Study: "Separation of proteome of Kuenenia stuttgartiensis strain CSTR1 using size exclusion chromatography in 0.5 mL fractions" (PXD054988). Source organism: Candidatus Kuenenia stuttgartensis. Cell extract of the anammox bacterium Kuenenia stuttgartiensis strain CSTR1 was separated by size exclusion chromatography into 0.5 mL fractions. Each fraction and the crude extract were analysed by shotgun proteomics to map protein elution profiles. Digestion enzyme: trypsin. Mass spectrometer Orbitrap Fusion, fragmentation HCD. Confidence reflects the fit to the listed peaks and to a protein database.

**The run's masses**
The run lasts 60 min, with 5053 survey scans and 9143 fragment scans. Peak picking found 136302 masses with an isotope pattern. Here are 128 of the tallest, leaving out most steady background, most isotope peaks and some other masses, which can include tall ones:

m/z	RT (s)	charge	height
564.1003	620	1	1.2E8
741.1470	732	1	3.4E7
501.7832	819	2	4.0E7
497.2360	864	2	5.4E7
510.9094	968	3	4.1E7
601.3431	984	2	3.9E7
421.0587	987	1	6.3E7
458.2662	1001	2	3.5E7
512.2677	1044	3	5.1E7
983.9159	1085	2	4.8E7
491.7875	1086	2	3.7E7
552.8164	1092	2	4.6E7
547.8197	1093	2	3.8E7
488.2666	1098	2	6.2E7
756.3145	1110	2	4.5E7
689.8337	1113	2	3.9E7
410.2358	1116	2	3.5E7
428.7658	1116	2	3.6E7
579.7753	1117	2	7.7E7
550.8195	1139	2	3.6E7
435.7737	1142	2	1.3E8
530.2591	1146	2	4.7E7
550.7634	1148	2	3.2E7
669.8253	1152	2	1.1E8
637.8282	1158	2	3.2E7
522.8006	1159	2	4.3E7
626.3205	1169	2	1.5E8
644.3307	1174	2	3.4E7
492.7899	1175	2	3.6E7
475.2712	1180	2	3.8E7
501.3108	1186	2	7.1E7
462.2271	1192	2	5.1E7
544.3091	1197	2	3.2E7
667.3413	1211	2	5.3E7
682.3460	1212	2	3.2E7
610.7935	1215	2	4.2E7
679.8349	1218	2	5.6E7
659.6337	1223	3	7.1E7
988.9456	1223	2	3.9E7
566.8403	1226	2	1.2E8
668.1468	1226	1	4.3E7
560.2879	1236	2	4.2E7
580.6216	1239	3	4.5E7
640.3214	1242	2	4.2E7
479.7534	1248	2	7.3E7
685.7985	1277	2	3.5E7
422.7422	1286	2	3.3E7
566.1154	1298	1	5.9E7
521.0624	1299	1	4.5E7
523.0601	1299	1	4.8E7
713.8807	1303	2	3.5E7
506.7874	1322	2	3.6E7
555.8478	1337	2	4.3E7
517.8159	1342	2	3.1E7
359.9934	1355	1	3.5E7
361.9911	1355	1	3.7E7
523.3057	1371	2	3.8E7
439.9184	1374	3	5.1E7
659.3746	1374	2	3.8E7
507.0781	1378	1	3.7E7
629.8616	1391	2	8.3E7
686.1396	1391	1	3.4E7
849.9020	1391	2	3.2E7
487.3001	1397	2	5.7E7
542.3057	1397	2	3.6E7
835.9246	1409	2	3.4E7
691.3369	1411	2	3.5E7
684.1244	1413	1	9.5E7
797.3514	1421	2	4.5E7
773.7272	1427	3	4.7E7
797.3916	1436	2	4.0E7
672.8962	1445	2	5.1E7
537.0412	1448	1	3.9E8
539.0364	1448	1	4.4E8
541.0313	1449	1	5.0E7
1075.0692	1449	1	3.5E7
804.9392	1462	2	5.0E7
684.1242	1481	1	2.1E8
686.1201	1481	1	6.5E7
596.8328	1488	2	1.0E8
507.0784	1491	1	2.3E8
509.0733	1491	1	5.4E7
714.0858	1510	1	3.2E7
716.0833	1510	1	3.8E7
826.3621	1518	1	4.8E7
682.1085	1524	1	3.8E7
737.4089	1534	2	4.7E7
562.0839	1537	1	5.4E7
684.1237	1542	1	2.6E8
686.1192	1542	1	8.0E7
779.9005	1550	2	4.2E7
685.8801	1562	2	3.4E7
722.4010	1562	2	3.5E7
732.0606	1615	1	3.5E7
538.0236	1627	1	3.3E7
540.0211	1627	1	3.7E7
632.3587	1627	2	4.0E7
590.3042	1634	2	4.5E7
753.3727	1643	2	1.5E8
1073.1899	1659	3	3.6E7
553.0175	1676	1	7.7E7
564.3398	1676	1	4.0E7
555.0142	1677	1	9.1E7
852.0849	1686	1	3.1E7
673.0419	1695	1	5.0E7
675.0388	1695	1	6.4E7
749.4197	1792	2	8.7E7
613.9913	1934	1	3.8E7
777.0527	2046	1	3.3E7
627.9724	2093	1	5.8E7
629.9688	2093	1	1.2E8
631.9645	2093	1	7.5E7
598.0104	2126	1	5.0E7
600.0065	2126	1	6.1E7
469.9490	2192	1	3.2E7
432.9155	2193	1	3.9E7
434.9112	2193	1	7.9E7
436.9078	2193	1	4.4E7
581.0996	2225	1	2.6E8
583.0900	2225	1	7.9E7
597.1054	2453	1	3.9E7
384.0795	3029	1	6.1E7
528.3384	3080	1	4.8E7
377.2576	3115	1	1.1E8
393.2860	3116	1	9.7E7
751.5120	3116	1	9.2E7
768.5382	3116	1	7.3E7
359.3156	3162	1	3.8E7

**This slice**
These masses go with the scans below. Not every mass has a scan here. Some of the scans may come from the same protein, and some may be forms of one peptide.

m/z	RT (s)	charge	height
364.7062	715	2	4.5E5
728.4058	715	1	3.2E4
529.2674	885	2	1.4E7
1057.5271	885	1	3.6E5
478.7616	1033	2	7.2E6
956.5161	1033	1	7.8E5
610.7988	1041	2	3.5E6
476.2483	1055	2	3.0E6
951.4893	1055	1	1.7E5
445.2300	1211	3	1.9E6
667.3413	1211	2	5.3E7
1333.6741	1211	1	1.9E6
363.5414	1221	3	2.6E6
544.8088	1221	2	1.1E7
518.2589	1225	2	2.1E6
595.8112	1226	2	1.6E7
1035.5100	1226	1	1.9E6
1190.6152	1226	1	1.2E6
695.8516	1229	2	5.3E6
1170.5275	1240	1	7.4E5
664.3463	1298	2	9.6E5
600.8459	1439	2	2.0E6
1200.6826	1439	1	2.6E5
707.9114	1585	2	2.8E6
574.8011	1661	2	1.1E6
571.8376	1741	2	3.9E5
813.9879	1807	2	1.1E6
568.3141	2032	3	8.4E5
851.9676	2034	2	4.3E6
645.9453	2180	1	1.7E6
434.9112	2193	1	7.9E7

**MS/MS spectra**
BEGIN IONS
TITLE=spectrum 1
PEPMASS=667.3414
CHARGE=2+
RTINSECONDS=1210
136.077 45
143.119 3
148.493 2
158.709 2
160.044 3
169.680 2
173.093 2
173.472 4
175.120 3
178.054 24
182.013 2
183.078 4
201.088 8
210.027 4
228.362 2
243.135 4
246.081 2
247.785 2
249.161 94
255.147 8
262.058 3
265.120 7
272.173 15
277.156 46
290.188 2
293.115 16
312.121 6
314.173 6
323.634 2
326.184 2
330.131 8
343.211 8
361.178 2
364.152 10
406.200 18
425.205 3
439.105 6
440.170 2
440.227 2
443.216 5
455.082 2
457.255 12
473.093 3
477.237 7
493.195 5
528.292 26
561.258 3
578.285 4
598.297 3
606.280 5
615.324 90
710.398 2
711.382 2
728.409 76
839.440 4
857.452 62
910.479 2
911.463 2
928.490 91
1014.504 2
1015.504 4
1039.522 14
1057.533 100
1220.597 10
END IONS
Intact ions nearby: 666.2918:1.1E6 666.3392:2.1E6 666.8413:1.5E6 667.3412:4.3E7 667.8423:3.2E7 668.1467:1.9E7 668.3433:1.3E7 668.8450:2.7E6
Hits: {"LYEAELSANAPR": "very strong, 99%"}
Assignments:
  136.077 Y immonium
  173.093 int. EA-CO
  175.120 y1
  183.078 int. EA-H2O
  201.088 int. EA
  243.135 int. EL
  249.161 a2
  255.147 y2-NH3
  265.120 int. YE-CO
  272.173 y2
  277.156 b2
  293.115 int. YE
  312.121 int. EAE-H2O
  314.173 int. AEL
  326.184 y3-NH3
  330.131 int. EAE
  343.211 y3
  364.152 int. YEA
  406.200 b3
  440.227 y4-NH3
  443.216 int. EAEL
  457.255 y4
  477.237 b4
  493.195 int. YEAE
  528.292 y5
  578.285 a5
  598.297 y6-NH3
  606.280 b5
  615.324 y6
  710.398 y7-H2O
  711.382 y7-NH3
  728.409 y7
  839.440 y8-H2O
  857.452 y8
  910.479 y9-H2O
  911.463 y9-NH3
  928.490 y9
  1039.522 y10-H2O
  1057.533 y10
  1220.597 y11

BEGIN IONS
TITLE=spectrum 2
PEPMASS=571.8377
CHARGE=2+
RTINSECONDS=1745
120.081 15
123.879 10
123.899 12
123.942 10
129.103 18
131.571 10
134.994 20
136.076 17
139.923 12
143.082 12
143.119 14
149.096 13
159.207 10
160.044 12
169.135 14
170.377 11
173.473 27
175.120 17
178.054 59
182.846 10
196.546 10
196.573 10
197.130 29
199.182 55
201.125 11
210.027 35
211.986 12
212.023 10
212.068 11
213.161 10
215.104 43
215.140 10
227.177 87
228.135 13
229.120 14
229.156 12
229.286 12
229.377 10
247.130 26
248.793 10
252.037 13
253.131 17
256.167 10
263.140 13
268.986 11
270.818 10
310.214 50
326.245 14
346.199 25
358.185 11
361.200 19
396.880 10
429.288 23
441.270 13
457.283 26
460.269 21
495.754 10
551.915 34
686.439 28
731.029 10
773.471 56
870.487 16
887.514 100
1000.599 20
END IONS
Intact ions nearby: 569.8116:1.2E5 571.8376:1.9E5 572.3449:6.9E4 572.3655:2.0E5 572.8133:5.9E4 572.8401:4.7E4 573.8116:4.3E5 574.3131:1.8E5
Hits: {"AAINSLLVWR": "very strong, 99%"}
Assignments:
  143.082 b2
  175.120 y1
  256.167 b3
  326.245 int. LLV
  361.200 y2
  460.269 y3
  686.439 y5
  773.471 y6
  870.487 y7-NH3
  887.514 y7
  1000.599 y8

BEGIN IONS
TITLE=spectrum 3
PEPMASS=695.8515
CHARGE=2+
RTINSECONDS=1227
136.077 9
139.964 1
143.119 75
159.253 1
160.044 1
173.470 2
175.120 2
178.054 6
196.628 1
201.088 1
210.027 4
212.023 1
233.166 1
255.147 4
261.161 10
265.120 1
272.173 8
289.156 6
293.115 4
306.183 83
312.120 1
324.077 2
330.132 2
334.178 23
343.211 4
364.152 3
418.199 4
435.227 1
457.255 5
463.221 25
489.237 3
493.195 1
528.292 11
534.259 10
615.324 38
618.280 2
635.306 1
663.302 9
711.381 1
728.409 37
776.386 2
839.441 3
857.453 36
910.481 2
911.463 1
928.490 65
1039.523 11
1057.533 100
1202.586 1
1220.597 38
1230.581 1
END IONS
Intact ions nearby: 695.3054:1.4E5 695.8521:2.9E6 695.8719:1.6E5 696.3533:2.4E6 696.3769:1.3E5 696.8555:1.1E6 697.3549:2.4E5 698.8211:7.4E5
Relative to scan 1, this peptide measures about 57.02 Da heavier. Recurring here: scan 1's y4, y5, y6, y7, y8, y9, y10 and y11. Shifted by that mass: scan 1's b2 to 334.178, b3 to 463.221, b4 to 534.259, b5 to 663.302.
Hits: {"[Carbamidomethyl]-LYEAELSANAPR": "strong, 85%", "another sequence or form": "very weak, 15%"}
Assignments:
  136.077 Y immonium
  143.119 a1
  175.120 y1
  201.088 int. EA
  255.147 y2-NH3
  265.120 int. YE-CO
  272.173 y2
  293.115 int. YE
  306.183 a2
  312.120 int. EAE-H2O
  330.132 int. EAE
  334.178 b2
  343.211 y3
  364.152 int. YEA
  435.227 a3
  457.255 y4
  463.221 b3
  493.195 int. YEAE
  528.292 y5
  534.259 b4
  615.324 y6
  635.306 a5
  663.302 b5
  711.381 y7-NH3
  728.409 y7
  776.386 b6
  839.441 y8-H2O
  857.453 y8
  910.481 y9-H2O
  911.463 y9-NH3
  928.490 y9
  1039.523 y10-H2O
  1057.533 y10
  1202.586 y11-H2O
  1220.597 y11

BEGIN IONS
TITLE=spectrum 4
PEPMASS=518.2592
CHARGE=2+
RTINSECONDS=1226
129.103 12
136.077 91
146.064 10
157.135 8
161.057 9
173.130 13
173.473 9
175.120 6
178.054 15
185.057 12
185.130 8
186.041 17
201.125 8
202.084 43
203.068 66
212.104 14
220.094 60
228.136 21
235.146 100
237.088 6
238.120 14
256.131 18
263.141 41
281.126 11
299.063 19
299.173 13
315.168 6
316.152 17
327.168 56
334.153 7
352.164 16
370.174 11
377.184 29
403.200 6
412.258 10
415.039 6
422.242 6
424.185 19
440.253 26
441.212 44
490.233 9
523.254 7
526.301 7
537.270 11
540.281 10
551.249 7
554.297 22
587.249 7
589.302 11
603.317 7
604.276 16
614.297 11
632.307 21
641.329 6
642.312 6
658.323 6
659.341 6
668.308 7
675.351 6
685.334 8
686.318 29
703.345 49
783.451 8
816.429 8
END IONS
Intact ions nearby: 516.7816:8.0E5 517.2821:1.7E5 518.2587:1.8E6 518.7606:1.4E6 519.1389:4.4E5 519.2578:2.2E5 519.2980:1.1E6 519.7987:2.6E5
Hits: {"YVNPSAAINS": "very strong, 99%"}
Assignments:
  136.077 Y immonium
  157.135 int. AI-CO
  185.130 int. AI
  202.084 y2-H2O
  203.068 y2-NH3
  212.104 int. NP
  220.094 y2
  228.136 int. IN
  235.146 a2
  238.120 int. PSA-H2O
  256.131 int. PSA
  263.141 b2
  299.173 int. AIN
  315.168 y3-H2O
  316.152 y3-NH3
  327.168 int. PSAA
  370.174 int. NPSA
  377.184 b3
  440.253 int. PSAAI
  554.297 int. PSAAIN
  614.297 b6-H2O
  632.307 b6
  641.329 y7-H2O
  642.312 y7-NH3
  659.341 y7
  675.351 a7
  685.334 b7-H2O
  686.318 b7-NH3
  703.345 b7
  816.429 b8

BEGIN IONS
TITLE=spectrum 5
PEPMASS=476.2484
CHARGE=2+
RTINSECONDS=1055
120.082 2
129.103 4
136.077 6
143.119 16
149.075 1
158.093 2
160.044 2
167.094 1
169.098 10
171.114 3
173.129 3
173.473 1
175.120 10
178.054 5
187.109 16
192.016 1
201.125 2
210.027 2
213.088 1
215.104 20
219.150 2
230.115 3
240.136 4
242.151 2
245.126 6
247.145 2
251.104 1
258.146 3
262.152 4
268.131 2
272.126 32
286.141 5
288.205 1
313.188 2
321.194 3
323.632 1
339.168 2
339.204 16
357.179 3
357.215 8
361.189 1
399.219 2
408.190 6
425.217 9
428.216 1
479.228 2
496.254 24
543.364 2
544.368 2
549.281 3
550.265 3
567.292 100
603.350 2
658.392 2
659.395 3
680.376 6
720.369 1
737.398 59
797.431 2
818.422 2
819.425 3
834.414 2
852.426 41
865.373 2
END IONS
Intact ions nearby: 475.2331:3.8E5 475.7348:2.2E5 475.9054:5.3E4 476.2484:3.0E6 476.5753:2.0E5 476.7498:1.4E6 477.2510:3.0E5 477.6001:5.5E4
Hits: {"VDGIAAYSR": "very strong, 99%"}
Assignments:
  136.077 Y immonium
  143.119 int. GI-CO
  158.093 y1-NH3
  171.114 int. GI
  175.120 y1
  187.109 a2
  215.104 b2
  242.151 int. GIA
  245.126 y2-NH3
  251.104 int. YS
  262.152 y2
  272.126 b3
  286.141 int. DGI
  313.188 int. GIAA
  357.179 int. DGIA
  408.190 y3-NH3
  425.217 y3
  479.228 y4-NH3
  496.254 y4
  549.281 y5-H2O
  550.265 y5-NH3
  567.292 y5
  680.376 y6
  720.369 y7-NH3
  737.398 y7
  834.414 y8-H2O
  852.426 y8

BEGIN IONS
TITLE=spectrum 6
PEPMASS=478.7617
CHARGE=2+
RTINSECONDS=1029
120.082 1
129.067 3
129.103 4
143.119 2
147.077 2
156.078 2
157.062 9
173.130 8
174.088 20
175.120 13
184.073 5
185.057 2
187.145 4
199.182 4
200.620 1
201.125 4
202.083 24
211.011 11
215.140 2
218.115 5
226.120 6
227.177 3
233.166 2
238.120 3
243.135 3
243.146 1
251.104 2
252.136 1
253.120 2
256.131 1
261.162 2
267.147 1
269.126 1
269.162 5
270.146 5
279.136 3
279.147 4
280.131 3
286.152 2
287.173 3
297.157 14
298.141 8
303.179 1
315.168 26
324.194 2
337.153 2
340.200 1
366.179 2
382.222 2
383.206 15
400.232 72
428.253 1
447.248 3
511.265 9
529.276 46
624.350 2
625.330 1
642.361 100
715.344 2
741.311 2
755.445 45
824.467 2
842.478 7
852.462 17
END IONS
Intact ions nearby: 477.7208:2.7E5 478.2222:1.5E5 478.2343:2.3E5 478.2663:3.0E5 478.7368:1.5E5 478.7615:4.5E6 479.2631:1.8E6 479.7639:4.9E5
Hits: {"NSLLEPQR": "very strong, 99%"}
Assignments:
  173.130 int. SL-CO
  174.088 a2
  175.120 y1
  184.073 b2-H2O
  185.057 b2-NH3
  199.182 int. LL-CO
  201.125 int. SL
  202.083 b2
  215.140 int. LE-CO
  226.120 int. PQ
  227.177 int. LL
  243.135 int. LE
  286.152 y2-NH3
  287.173 a3
  297.157 b3-H2O
  298.141 b3-NH3
  303.179 y2
  315.168 b3
  382.222 y3-H2O
  383.206 y3-NH3
  400.232 y3
  428.253 b4
  511.265 y4-H2O
  529.276 y4
  624.350 y5-H2O
  625.330 y5-NH3
  642.361 y5
  755.445 y6
  824.467 y7-H2O
  842.478 y7

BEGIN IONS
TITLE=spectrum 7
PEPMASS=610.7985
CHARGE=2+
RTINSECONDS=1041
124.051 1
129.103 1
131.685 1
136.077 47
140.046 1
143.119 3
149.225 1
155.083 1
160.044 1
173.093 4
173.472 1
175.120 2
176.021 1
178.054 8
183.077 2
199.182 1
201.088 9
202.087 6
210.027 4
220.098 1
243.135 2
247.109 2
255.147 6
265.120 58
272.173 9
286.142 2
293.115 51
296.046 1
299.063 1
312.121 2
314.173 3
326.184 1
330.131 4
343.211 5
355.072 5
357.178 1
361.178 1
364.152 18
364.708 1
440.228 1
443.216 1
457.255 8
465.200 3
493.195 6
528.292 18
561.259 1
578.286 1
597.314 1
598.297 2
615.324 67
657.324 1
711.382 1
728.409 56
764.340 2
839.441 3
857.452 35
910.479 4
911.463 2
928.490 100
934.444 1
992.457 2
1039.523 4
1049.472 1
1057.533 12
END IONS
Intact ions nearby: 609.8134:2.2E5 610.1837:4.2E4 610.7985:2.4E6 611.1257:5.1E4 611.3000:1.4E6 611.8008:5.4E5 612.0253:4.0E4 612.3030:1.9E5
Against scan 1, the neutral mass is about 113.09 Da lighter. The peaks in common include scan 1's y3, y4, y5, y6, y7, y8, y9 and y10. Moved by the same mass: scan 1's b3 to 293.115 (b2 here), b4 to 364.152 (b3 here), b5 to 493.195 (b4 here).
Hits: {"YEAELSANAPR": "very strong, 99%"}
Assignments:
  136.077 Y immonium
  173.093 int. EA-CO
  175.120 y1
  183.077 int. EA-H2O
  201.088 int. EA
  243.135 int. EL
  255.147 y2-NH3
  265.120 a2
  272.173 y2
  293.115 b2
  312.121 int. EAE-H2O
  314.173 int. AEL
  326.184 y3-NH3
  330.131 int. EAE
  343.211 y3
  364.152 b3
  364.708 y7++
  440.228 y4-NH3
  443.216 int. EAEL
  457.255 y4
  465.200 a4
  493.195 b4
  528.292 y5
  597.314 y6-H2O
  598.297 y6-NH3
  615.324 y6
  711.382 y7-NH3
  728.409 y7
  839.441 y8-H2O
  857.452 y8
  910.479 y9-H2O
  911.463 y9-NH3
  928.490 y9
  1039.523 y10-H2O
  1057.533 y10

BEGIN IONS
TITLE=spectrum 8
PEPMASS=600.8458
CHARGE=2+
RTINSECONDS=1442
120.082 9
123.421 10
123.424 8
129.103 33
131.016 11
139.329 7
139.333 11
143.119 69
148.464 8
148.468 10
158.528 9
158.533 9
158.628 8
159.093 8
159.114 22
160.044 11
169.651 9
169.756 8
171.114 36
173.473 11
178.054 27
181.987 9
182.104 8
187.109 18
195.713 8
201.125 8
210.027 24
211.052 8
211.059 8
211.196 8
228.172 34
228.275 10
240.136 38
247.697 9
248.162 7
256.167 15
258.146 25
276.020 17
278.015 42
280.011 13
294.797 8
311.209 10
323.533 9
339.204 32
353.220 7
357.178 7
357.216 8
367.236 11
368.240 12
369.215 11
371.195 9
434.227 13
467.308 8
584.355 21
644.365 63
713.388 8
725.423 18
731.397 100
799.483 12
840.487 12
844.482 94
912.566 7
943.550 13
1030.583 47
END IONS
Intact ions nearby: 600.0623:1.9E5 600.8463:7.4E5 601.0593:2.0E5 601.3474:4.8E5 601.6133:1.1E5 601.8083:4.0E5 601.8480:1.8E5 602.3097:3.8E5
Hits: {"GISVISPLGETK": "very strong, 99%"}
Assignments:
  129.103 y1-H2O
  143.119 a2
  159.114 int. SV-CO
  171.114 b2
  187.109 int. SV
  201.125 int. IS
  240.136 b3-H2O
  248.162 y2
  258.146 b3
  339.204 b4-H2O
  357.216 b4
  434.227 y4
  644.365 y6
  713.388 y7-H2O
  731.397 y7
  844.482 y8
  943.550 y9
  1030.583 y10

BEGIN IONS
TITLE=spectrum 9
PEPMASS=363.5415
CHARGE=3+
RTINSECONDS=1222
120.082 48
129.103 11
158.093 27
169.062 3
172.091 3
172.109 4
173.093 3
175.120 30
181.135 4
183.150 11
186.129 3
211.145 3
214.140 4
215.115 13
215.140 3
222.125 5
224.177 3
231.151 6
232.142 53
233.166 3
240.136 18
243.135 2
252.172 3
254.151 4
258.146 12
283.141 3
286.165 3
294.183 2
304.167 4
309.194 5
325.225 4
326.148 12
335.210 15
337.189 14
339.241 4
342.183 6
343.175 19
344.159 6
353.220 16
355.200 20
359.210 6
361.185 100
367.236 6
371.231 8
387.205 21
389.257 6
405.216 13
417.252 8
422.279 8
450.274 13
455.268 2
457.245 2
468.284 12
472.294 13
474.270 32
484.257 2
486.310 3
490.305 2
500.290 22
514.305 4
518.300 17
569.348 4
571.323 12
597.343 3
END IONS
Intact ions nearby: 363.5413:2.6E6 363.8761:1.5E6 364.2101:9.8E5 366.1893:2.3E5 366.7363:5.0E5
Hits: {"EKIFPIEGR": "very strong, 99%"}
Assignments:
  120.082 F immonium
  158.093 y1-NH3
  172.091 y3-H2O++
  175.120 y1
  183.150 int. PI-CO
  211.145 int. PI
  215.115 y2-NH3
  215.140 int. IE-CO
  232.142 y2
  240.136 b2-H2O
  243.135 int. IE
  258.146 b2
  286.165 y5++
  343.175 y3-H2O
  344.159 y3-NH3
  353.220 b3-H2O
  361.185 y3
  371.231 b3
  389.257 int. KIF
  457.245 y4-NH3
  474.270 y4
  486.310 int. KIFP
  490.305 a4
  500.290 b4-H2O
  518.300 b4
  571.323 y5
  597.343 b5-H2O

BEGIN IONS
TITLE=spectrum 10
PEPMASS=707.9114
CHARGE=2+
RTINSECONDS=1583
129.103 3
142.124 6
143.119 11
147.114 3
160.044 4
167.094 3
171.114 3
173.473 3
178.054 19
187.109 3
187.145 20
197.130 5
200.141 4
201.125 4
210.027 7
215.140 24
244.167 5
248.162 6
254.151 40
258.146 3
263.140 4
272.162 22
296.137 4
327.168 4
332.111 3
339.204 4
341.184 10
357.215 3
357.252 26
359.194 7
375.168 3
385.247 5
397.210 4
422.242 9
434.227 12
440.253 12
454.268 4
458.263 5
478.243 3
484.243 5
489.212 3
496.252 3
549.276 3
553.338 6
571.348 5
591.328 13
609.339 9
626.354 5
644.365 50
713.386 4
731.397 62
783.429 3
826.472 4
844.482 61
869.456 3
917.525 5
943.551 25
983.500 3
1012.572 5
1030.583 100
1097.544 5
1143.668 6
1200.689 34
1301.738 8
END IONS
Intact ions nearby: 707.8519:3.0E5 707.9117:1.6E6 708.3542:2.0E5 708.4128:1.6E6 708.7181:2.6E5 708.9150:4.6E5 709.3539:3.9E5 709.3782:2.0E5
Compared with scan 8, the neutral mass is about 214.13 Da heavier. Shared peaks include scan 8's y2, y4, y6, y7, y8, y9 and y10. Shifted by that mass: scan 8's b2 to 385.247 (b4 here), b4 to 571.348 (b6 here).
Hits: {"ITGISVISPLGETK": "very strong, 99%"}
Assignments:
  129.103 y1-H2O
  143.119 int. GI-CO
  147.114 y1
  171.114 int. GI
  187.109 int. SV
  187.145 a2
  197.130 b2-H2O
  201.125 int. IS
  215.140 b2
  244.167 a3
  248.162 y2
  254.151 b3-H2O
  258.146 int. GIS
  272.162 b3
  357.215 int. GISV
  357.252 a4
  359.194 y3-H2O
  385.247 b4
  397.210 int. PLGE
  434.227 y4
  454.268 b5-H2O
  553.338 b6-H2O
  571.348 b6
  626.354 y6-H2O
  644.365 y6
  713.386 y7-H2O
  731.397 y7
  826.472 y8-H2O
  844.482 y8
  943.551 y9
  1012.572 y10-H2O
  1030.583 y10
  1143.668 y11
  1200.689 y12
  1301.738 y13

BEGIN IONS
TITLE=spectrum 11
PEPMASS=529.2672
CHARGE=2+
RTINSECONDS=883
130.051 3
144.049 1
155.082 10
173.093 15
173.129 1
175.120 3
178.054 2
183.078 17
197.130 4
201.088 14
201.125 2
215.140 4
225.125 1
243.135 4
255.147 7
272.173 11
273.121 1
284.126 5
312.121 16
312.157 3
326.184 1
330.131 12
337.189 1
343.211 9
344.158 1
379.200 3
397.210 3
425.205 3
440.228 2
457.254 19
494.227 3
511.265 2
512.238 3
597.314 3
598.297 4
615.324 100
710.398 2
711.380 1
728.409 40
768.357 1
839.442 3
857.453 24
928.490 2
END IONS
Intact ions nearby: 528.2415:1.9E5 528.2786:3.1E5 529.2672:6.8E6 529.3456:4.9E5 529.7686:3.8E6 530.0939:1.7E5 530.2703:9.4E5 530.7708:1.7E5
Relative to scan 7, the neutral mass is about 163.06 Da lighter. Shared peaks include scan 7's y1, y2, y3, y4, y6, y7, y8 and y9. Moved by the same mass: scan 7's b3 to 201.088 (b2 here), b4 to 330.131 (b3 here).
Hits: {"EAELSANAPR": "very strong, 99%"}
Assignments:
  173.093 a2
  173.129 int. LS-CO
  175.120 y1
  183.078 b2-H2O
  201.088 b2
  201.125 int. LS
  215.140 int. EL-CO
  225.125 int. EL-H2O
  243.135 int. EL
  255.147 y2-NH3
  272.173 y2
  273.121 int. SAN
  312.121 b3-H2O
  326.184 y3-NH3
  330.131 b3
  343.211 y3
  344.158 int. SANA
  425.205 b4-H2O
  440.228 y4-NH3
  457.254 y4
  511.265 y5-NH3
  512.238 b5-H2O
  597.314 y6-H2O
  598.297 y6-NH3
  615.324 y6
  710.398 y7-H2O
  711.380 y7-NH3
  728.409 y7
  768.357 b8-H2O
  839.442 y8-H2O
  857.453 y8
  928.490 y9

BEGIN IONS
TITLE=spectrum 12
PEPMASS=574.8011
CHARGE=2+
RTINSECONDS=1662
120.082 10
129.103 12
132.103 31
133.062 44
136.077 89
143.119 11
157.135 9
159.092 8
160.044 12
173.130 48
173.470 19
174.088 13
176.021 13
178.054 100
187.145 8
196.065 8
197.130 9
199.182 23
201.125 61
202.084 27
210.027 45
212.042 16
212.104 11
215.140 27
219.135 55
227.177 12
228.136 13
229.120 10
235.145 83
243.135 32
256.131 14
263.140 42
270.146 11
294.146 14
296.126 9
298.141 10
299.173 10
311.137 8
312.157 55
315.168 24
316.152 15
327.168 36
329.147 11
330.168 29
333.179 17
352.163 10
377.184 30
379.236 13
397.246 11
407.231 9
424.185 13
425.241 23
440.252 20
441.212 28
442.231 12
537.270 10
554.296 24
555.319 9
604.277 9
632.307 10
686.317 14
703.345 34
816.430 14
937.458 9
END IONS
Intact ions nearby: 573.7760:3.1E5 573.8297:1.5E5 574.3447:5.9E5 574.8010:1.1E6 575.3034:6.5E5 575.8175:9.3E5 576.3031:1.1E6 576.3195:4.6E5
Against scan 4, the neutral mass is about 113.08 Da heavier. Recurring here: scan 4's b2, b3, b6, b7 and b8. Moved by the same mass: that scan's y2 to 333.179 (y3 here).
Hits: {"YVNPSAAINSL": "very strong, 99%"}
Assignments:
  132.103 y1
  136.077 Y immonium
  201.125 y2-H2O
  219.135 y2
  235.145 a2
  256.131 int. PSA
  263.140 b2
  299.173 int. AIN
  315.168 y3-H2O
  316.152 y3-NH3
  327.168 int. PSAA
  333.179 y3
  377.184 b3
  440.252 int. PSAAI
  554.296 int. PSAAIN
  632.307 b6
  686.317 b7-NH3
  703.345 b7
  816.430 b8

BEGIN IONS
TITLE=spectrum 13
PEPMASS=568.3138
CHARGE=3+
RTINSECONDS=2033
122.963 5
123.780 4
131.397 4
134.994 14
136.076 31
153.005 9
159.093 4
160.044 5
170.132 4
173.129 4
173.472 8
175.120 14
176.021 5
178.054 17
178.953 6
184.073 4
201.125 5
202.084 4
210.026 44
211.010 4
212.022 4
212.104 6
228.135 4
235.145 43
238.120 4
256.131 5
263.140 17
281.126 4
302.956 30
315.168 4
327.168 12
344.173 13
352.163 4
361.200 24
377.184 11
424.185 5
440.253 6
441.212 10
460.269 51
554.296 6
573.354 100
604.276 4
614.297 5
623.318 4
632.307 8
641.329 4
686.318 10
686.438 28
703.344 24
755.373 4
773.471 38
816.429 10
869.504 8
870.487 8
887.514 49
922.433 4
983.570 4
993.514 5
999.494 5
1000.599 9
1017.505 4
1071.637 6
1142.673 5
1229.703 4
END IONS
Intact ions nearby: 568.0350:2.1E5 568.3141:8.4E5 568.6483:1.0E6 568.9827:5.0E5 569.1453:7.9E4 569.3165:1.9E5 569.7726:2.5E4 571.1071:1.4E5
Compared with scan 12, the neutral mass is about 554.33 Da heavier. The peaks in common include that scan's b2, b3, b6, b7 and b8. Shifted by that mass: that scan's y1 to 686.438 (y5 here), y2 to 773.471 (y6 here), y3 to 887.514 (y7 here).
Hits: {"YVNPSAAINSLLVWR": "very strong, 99%"}
Assignments:
  136.076 Y immonium
  159.093 W immonium
  173.129 int. SL-CO
  175.120 y1
  184.073 int. NS-H2O
  201.125 int. SL
  202.084 int. NS
  212.104 int. NP
  228.135 int. IN
  235.145 a2
  238.120 int. PSA-H2O
  256.131 int. PSA
  263.140 b2
  315.168 int. INS
  327.168 int. PSAA
  344.173 y2-NH3
  361.200 y2
  377.184 b3
  440.253 int. PSAAI
  460.269 y3
  554.296 int. PSAAIN
  573.354 y4
  614.297 b6-H2O
  632.307 b6
  686.318 b7-NH3
  686.438 y5
  703.344 b7
  773.471 y6
  816.429 b8
  869.504 y7-H2O
  870.487 y7-NH3
  887.514 y7
  983.570 y8-NH3
  999.494 b10-H2O
  1000.599 y8
  1017.505 b10
  1071.637 y9
  1142.673 y10
  1229.703 y11

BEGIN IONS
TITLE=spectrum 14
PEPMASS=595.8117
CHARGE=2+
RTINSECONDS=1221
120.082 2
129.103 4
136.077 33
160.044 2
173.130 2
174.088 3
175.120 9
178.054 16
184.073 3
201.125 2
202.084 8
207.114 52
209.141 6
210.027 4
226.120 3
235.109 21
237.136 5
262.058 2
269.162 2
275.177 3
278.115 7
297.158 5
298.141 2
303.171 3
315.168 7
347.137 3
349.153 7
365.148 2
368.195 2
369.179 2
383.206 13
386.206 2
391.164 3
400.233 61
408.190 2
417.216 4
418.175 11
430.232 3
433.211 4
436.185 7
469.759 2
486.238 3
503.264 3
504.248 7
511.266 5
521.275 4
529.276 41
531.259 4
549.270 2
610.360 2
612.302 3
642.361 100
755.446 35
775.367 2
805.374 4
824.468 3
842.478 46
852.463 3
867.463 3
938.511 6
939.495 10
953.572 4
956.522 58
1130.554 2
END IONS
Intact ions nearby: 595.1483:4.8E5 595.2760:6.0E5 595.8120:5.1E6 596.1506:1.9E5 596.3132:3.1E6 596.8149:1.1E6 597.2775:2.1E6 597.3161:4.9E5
Relative to scan 6, the neutral mass is about 234.10 Da heavier. Shared peaks include scan 6's y1, y3, y4, y5, y6 and y7. Moved by the same mass: scan 6's b2 to 436.185 (b4 here), b3 to 549.270 (b5 here).
Hits: {"AYNSLLEPQR": "very strong, 99%"}
Assignments:
  136.077 Y immonium
  173.130 int. SL-CO
  174.088 int. NS-CO
  175.120 y1
  184.073 int. NS-H2O
  201.125 int. SL
  202.084 int. NS
  207.114 a2
  226.120 int. PQ
  235.109 b2
  278.115 int. YN
  297.158 int. NSL-H2O
  315.168 int. NSL
  347.137 int. YNS-H2O
  349.153 b3
  365.148 int. YNS
  383.206 y3-NH3
  400.233 y3
  408.190 a4
  418.175 b4-H2O
  436.185 b4
  469.759 y8-H2O++
  511.266 y4-H2O
  521.275 a5
  529.276 y4
  531.259 b5-H2O
  549.270 b5
  642.361 y5
  755.446 y6
  824.468 y7-H2O
  842.478 y7
  938.511 y8-H2O
  939.495 y8-NH3
  956.522 y8

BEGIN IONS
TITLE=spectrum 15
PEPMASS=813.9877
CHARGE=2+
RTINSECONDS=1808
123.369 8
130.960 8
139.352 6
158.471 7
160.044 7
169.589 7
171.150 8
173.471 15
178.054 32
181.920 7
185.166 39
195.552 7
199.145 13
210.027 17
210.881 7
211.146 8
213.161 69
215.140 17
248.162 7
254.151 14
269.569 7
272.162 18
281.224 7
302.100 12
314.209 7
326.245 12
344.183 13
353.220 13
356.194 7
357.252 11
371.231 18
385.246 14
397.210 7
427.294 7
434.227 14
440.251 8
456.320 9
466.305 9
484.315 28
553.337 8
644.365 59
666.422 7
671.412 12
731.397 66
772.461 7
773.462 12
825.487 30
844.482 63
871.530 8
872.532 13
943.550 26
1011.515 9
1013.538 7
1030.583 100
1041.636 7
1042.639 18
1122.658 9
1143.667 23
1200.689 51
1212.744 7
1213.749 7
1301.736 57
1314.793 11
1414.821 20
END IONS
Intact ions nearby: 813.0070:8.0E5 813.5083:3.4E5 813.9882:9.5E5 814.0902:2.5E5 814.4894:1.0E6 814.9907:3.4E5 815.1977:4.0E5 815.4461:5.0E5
Against scan 10, this peptide measures about 212.15 Da heavier. Recurring here: scan 10's y6, y7, y8, y9, y10, y11, y12 and y13. Shifted by that mass: that scan's b2 to 427.294 (b4 here), b3 to 484.315 (b5 here).
Hits: {"IVITGISVISPLGETK": "very strong, 99%"}
Assignments:
  185.166 a2
  211.146 int. PL
  213.161 b2
  215.140 int. IT
  248.162 y2
  254.151 int. ITG-H2O
  272.162 int. ITG
  314.209 int. VIT
  326.245 b3
  371.231 int. VITG
  385.246 int. ITGI
  397.210 int. PLGE
  427.294 b4
  434.227 y4
  456.320 a5
  466.305 b5-H2O
  484.315 b5
  644.365 y6
  666.422 b7-H2O
  731.397 y7
  844.482 y8
  943.550 y9
  1030.583 y10
  1143.667 y11
  1200.689 y12
  1301.736 y13
  1414.821 y14

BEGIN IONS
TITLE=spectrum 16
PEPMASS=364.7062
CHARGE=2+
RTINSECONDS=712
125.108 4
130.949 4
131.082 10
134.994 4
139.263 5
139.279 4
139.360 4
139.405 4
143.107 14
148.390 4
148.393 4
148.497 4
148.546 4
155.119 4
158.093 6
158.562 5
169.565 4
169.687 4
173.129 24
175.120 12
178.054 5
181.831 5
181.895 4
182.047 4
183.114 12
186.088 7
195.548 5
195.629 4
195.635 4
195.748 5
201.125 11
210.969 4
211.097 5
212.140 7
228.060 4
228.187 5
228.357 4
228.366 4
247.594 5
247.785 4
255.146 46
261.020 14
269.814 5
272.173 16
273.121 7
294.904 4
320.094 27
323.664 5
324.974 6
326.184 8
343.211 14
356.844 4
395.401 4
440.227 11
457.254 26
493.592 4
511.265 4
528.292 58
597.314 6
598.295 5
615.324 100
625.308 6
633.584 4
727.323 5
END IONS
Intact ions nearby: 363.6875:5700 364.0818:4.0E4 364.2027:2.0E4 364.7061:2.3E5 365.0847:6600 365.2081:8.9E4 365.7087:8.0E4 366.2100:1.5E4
Compared with scan 11, the neutral mass is about 329.12 Da lighter. Shared peaks include that scan's y1, y2, y3, y4 and y6.
Hits: {"LSANAPR": "very strong, 99%"}
Assignments:
  158.093 y1-NH3
  173.129 a2
  175.120 y1
  183.114 b2-H2O
  186.088 int. AN
  201.125 b2
  255.146 y2-NH3
  272.173 y2
  273.121 int. SAN
  326.184 y3-NH3
  343.211 y3
  440.227 y4-NH3
  457.254 y4
  511.265 y5-NH3
  528.292 y5
  597.314 y6-H2O
  598.295 y6-NH3
  615.324 y6

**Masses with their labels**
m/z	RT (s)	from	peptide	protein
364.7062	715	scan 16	LSANAPR	kuste2861
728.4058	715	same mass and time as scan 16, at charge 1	LSANAPR	kuste2861
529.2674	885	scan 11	EAELSANAPR	kuste2861
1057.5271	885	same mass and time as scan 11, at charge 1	EAELSANAPR	kuste2861
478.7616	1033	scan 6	NSLLEPQR	kuste2861
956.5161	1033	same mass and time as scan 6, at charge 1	NSLLEPQR	kuste2861
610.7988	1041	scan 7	YEAELSANAPR	kuste2861
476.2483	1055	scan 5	VDGIAAYSR	kuste2861
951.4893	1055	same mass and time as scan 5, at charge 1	VDGIAAYSR	kuste2861
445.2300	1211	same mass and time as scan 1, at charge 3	LYEAELSANAPR	kuste2861
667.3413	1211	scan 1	LYEAELSANAPR	kuste2861
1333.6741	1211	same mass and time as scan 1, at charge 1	LYEAELSANAPR	kuste2861
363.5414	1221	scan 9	EKIFPIEGR	kuste2861
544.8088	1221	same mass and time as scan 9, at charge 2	EKIFPIEGR	kuste2861
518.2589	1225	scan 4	YVNPSAAINS	kuste2861
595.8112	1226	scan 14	AYNSLLEPQR	kuste2861
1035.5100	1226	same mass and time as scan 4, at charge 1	YVNPSAAINS	kuste2861
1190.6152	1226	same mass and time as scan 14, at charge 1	AYNSLLEPQR	kuste2861
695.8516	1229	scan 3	[Carbamidomethyl]-LYEAELSANAPR	kuste2861
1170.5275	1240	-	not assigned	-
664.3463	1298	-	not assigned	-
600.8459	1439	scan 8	GISVISPLGETK	3-oxoacyl-(Acyl-carrier-protein) synthase, KASII (A0A6G7GPN6)
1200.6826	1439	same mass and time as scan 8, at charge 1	GISVISPLGETK	3-oxoacyl-(Acyl-carrier-protein) synthase, KASII (A0A6G7GPN6)
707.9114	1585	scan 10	ITGISVISPLGETK	3-oxoacyl-(Acyl-carrier-protein) synthase, KASII (A0A6G7GPN6)
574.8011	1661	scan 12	YVNPSAAINSL	kuste2861
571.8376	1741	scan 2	AAINSLLVWR	kuste2861
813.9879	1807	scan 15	IVITGISVISPLGETK	3-oxoacyl-(Acyl-carrier-protein) synthase, KASII (A0A6G7GPN6)
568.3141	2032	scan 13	YVNPSAAINSLLVWR	kuste2861
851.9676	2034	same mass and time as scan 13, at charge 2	YVNPSAAINSLLVWR	kuste2861
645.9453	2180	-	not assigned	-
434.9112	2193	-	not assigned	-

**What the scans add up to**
- Scans 1, 2, 3, 4, 5, 6, 7, 9, 11, 12, 13, 14 and 16: 12 peptides of Hydrazine synthase subunit alpha (kuste2861, Q1Q0T2, Kuenenia stuttgartiensis). These scans cover residues 706-724 and 734-769 of its 809 residues.
- Scans 8, 10 and 15: 3 peptides of 3-oxoacyl-(Acyl-carrier-protein) synthase, KASII (KsCSTR_20960, A0A6G7GPN6, Kuenenia stuttgartiensis). These scans cover residues 6-21 of its 412 residues.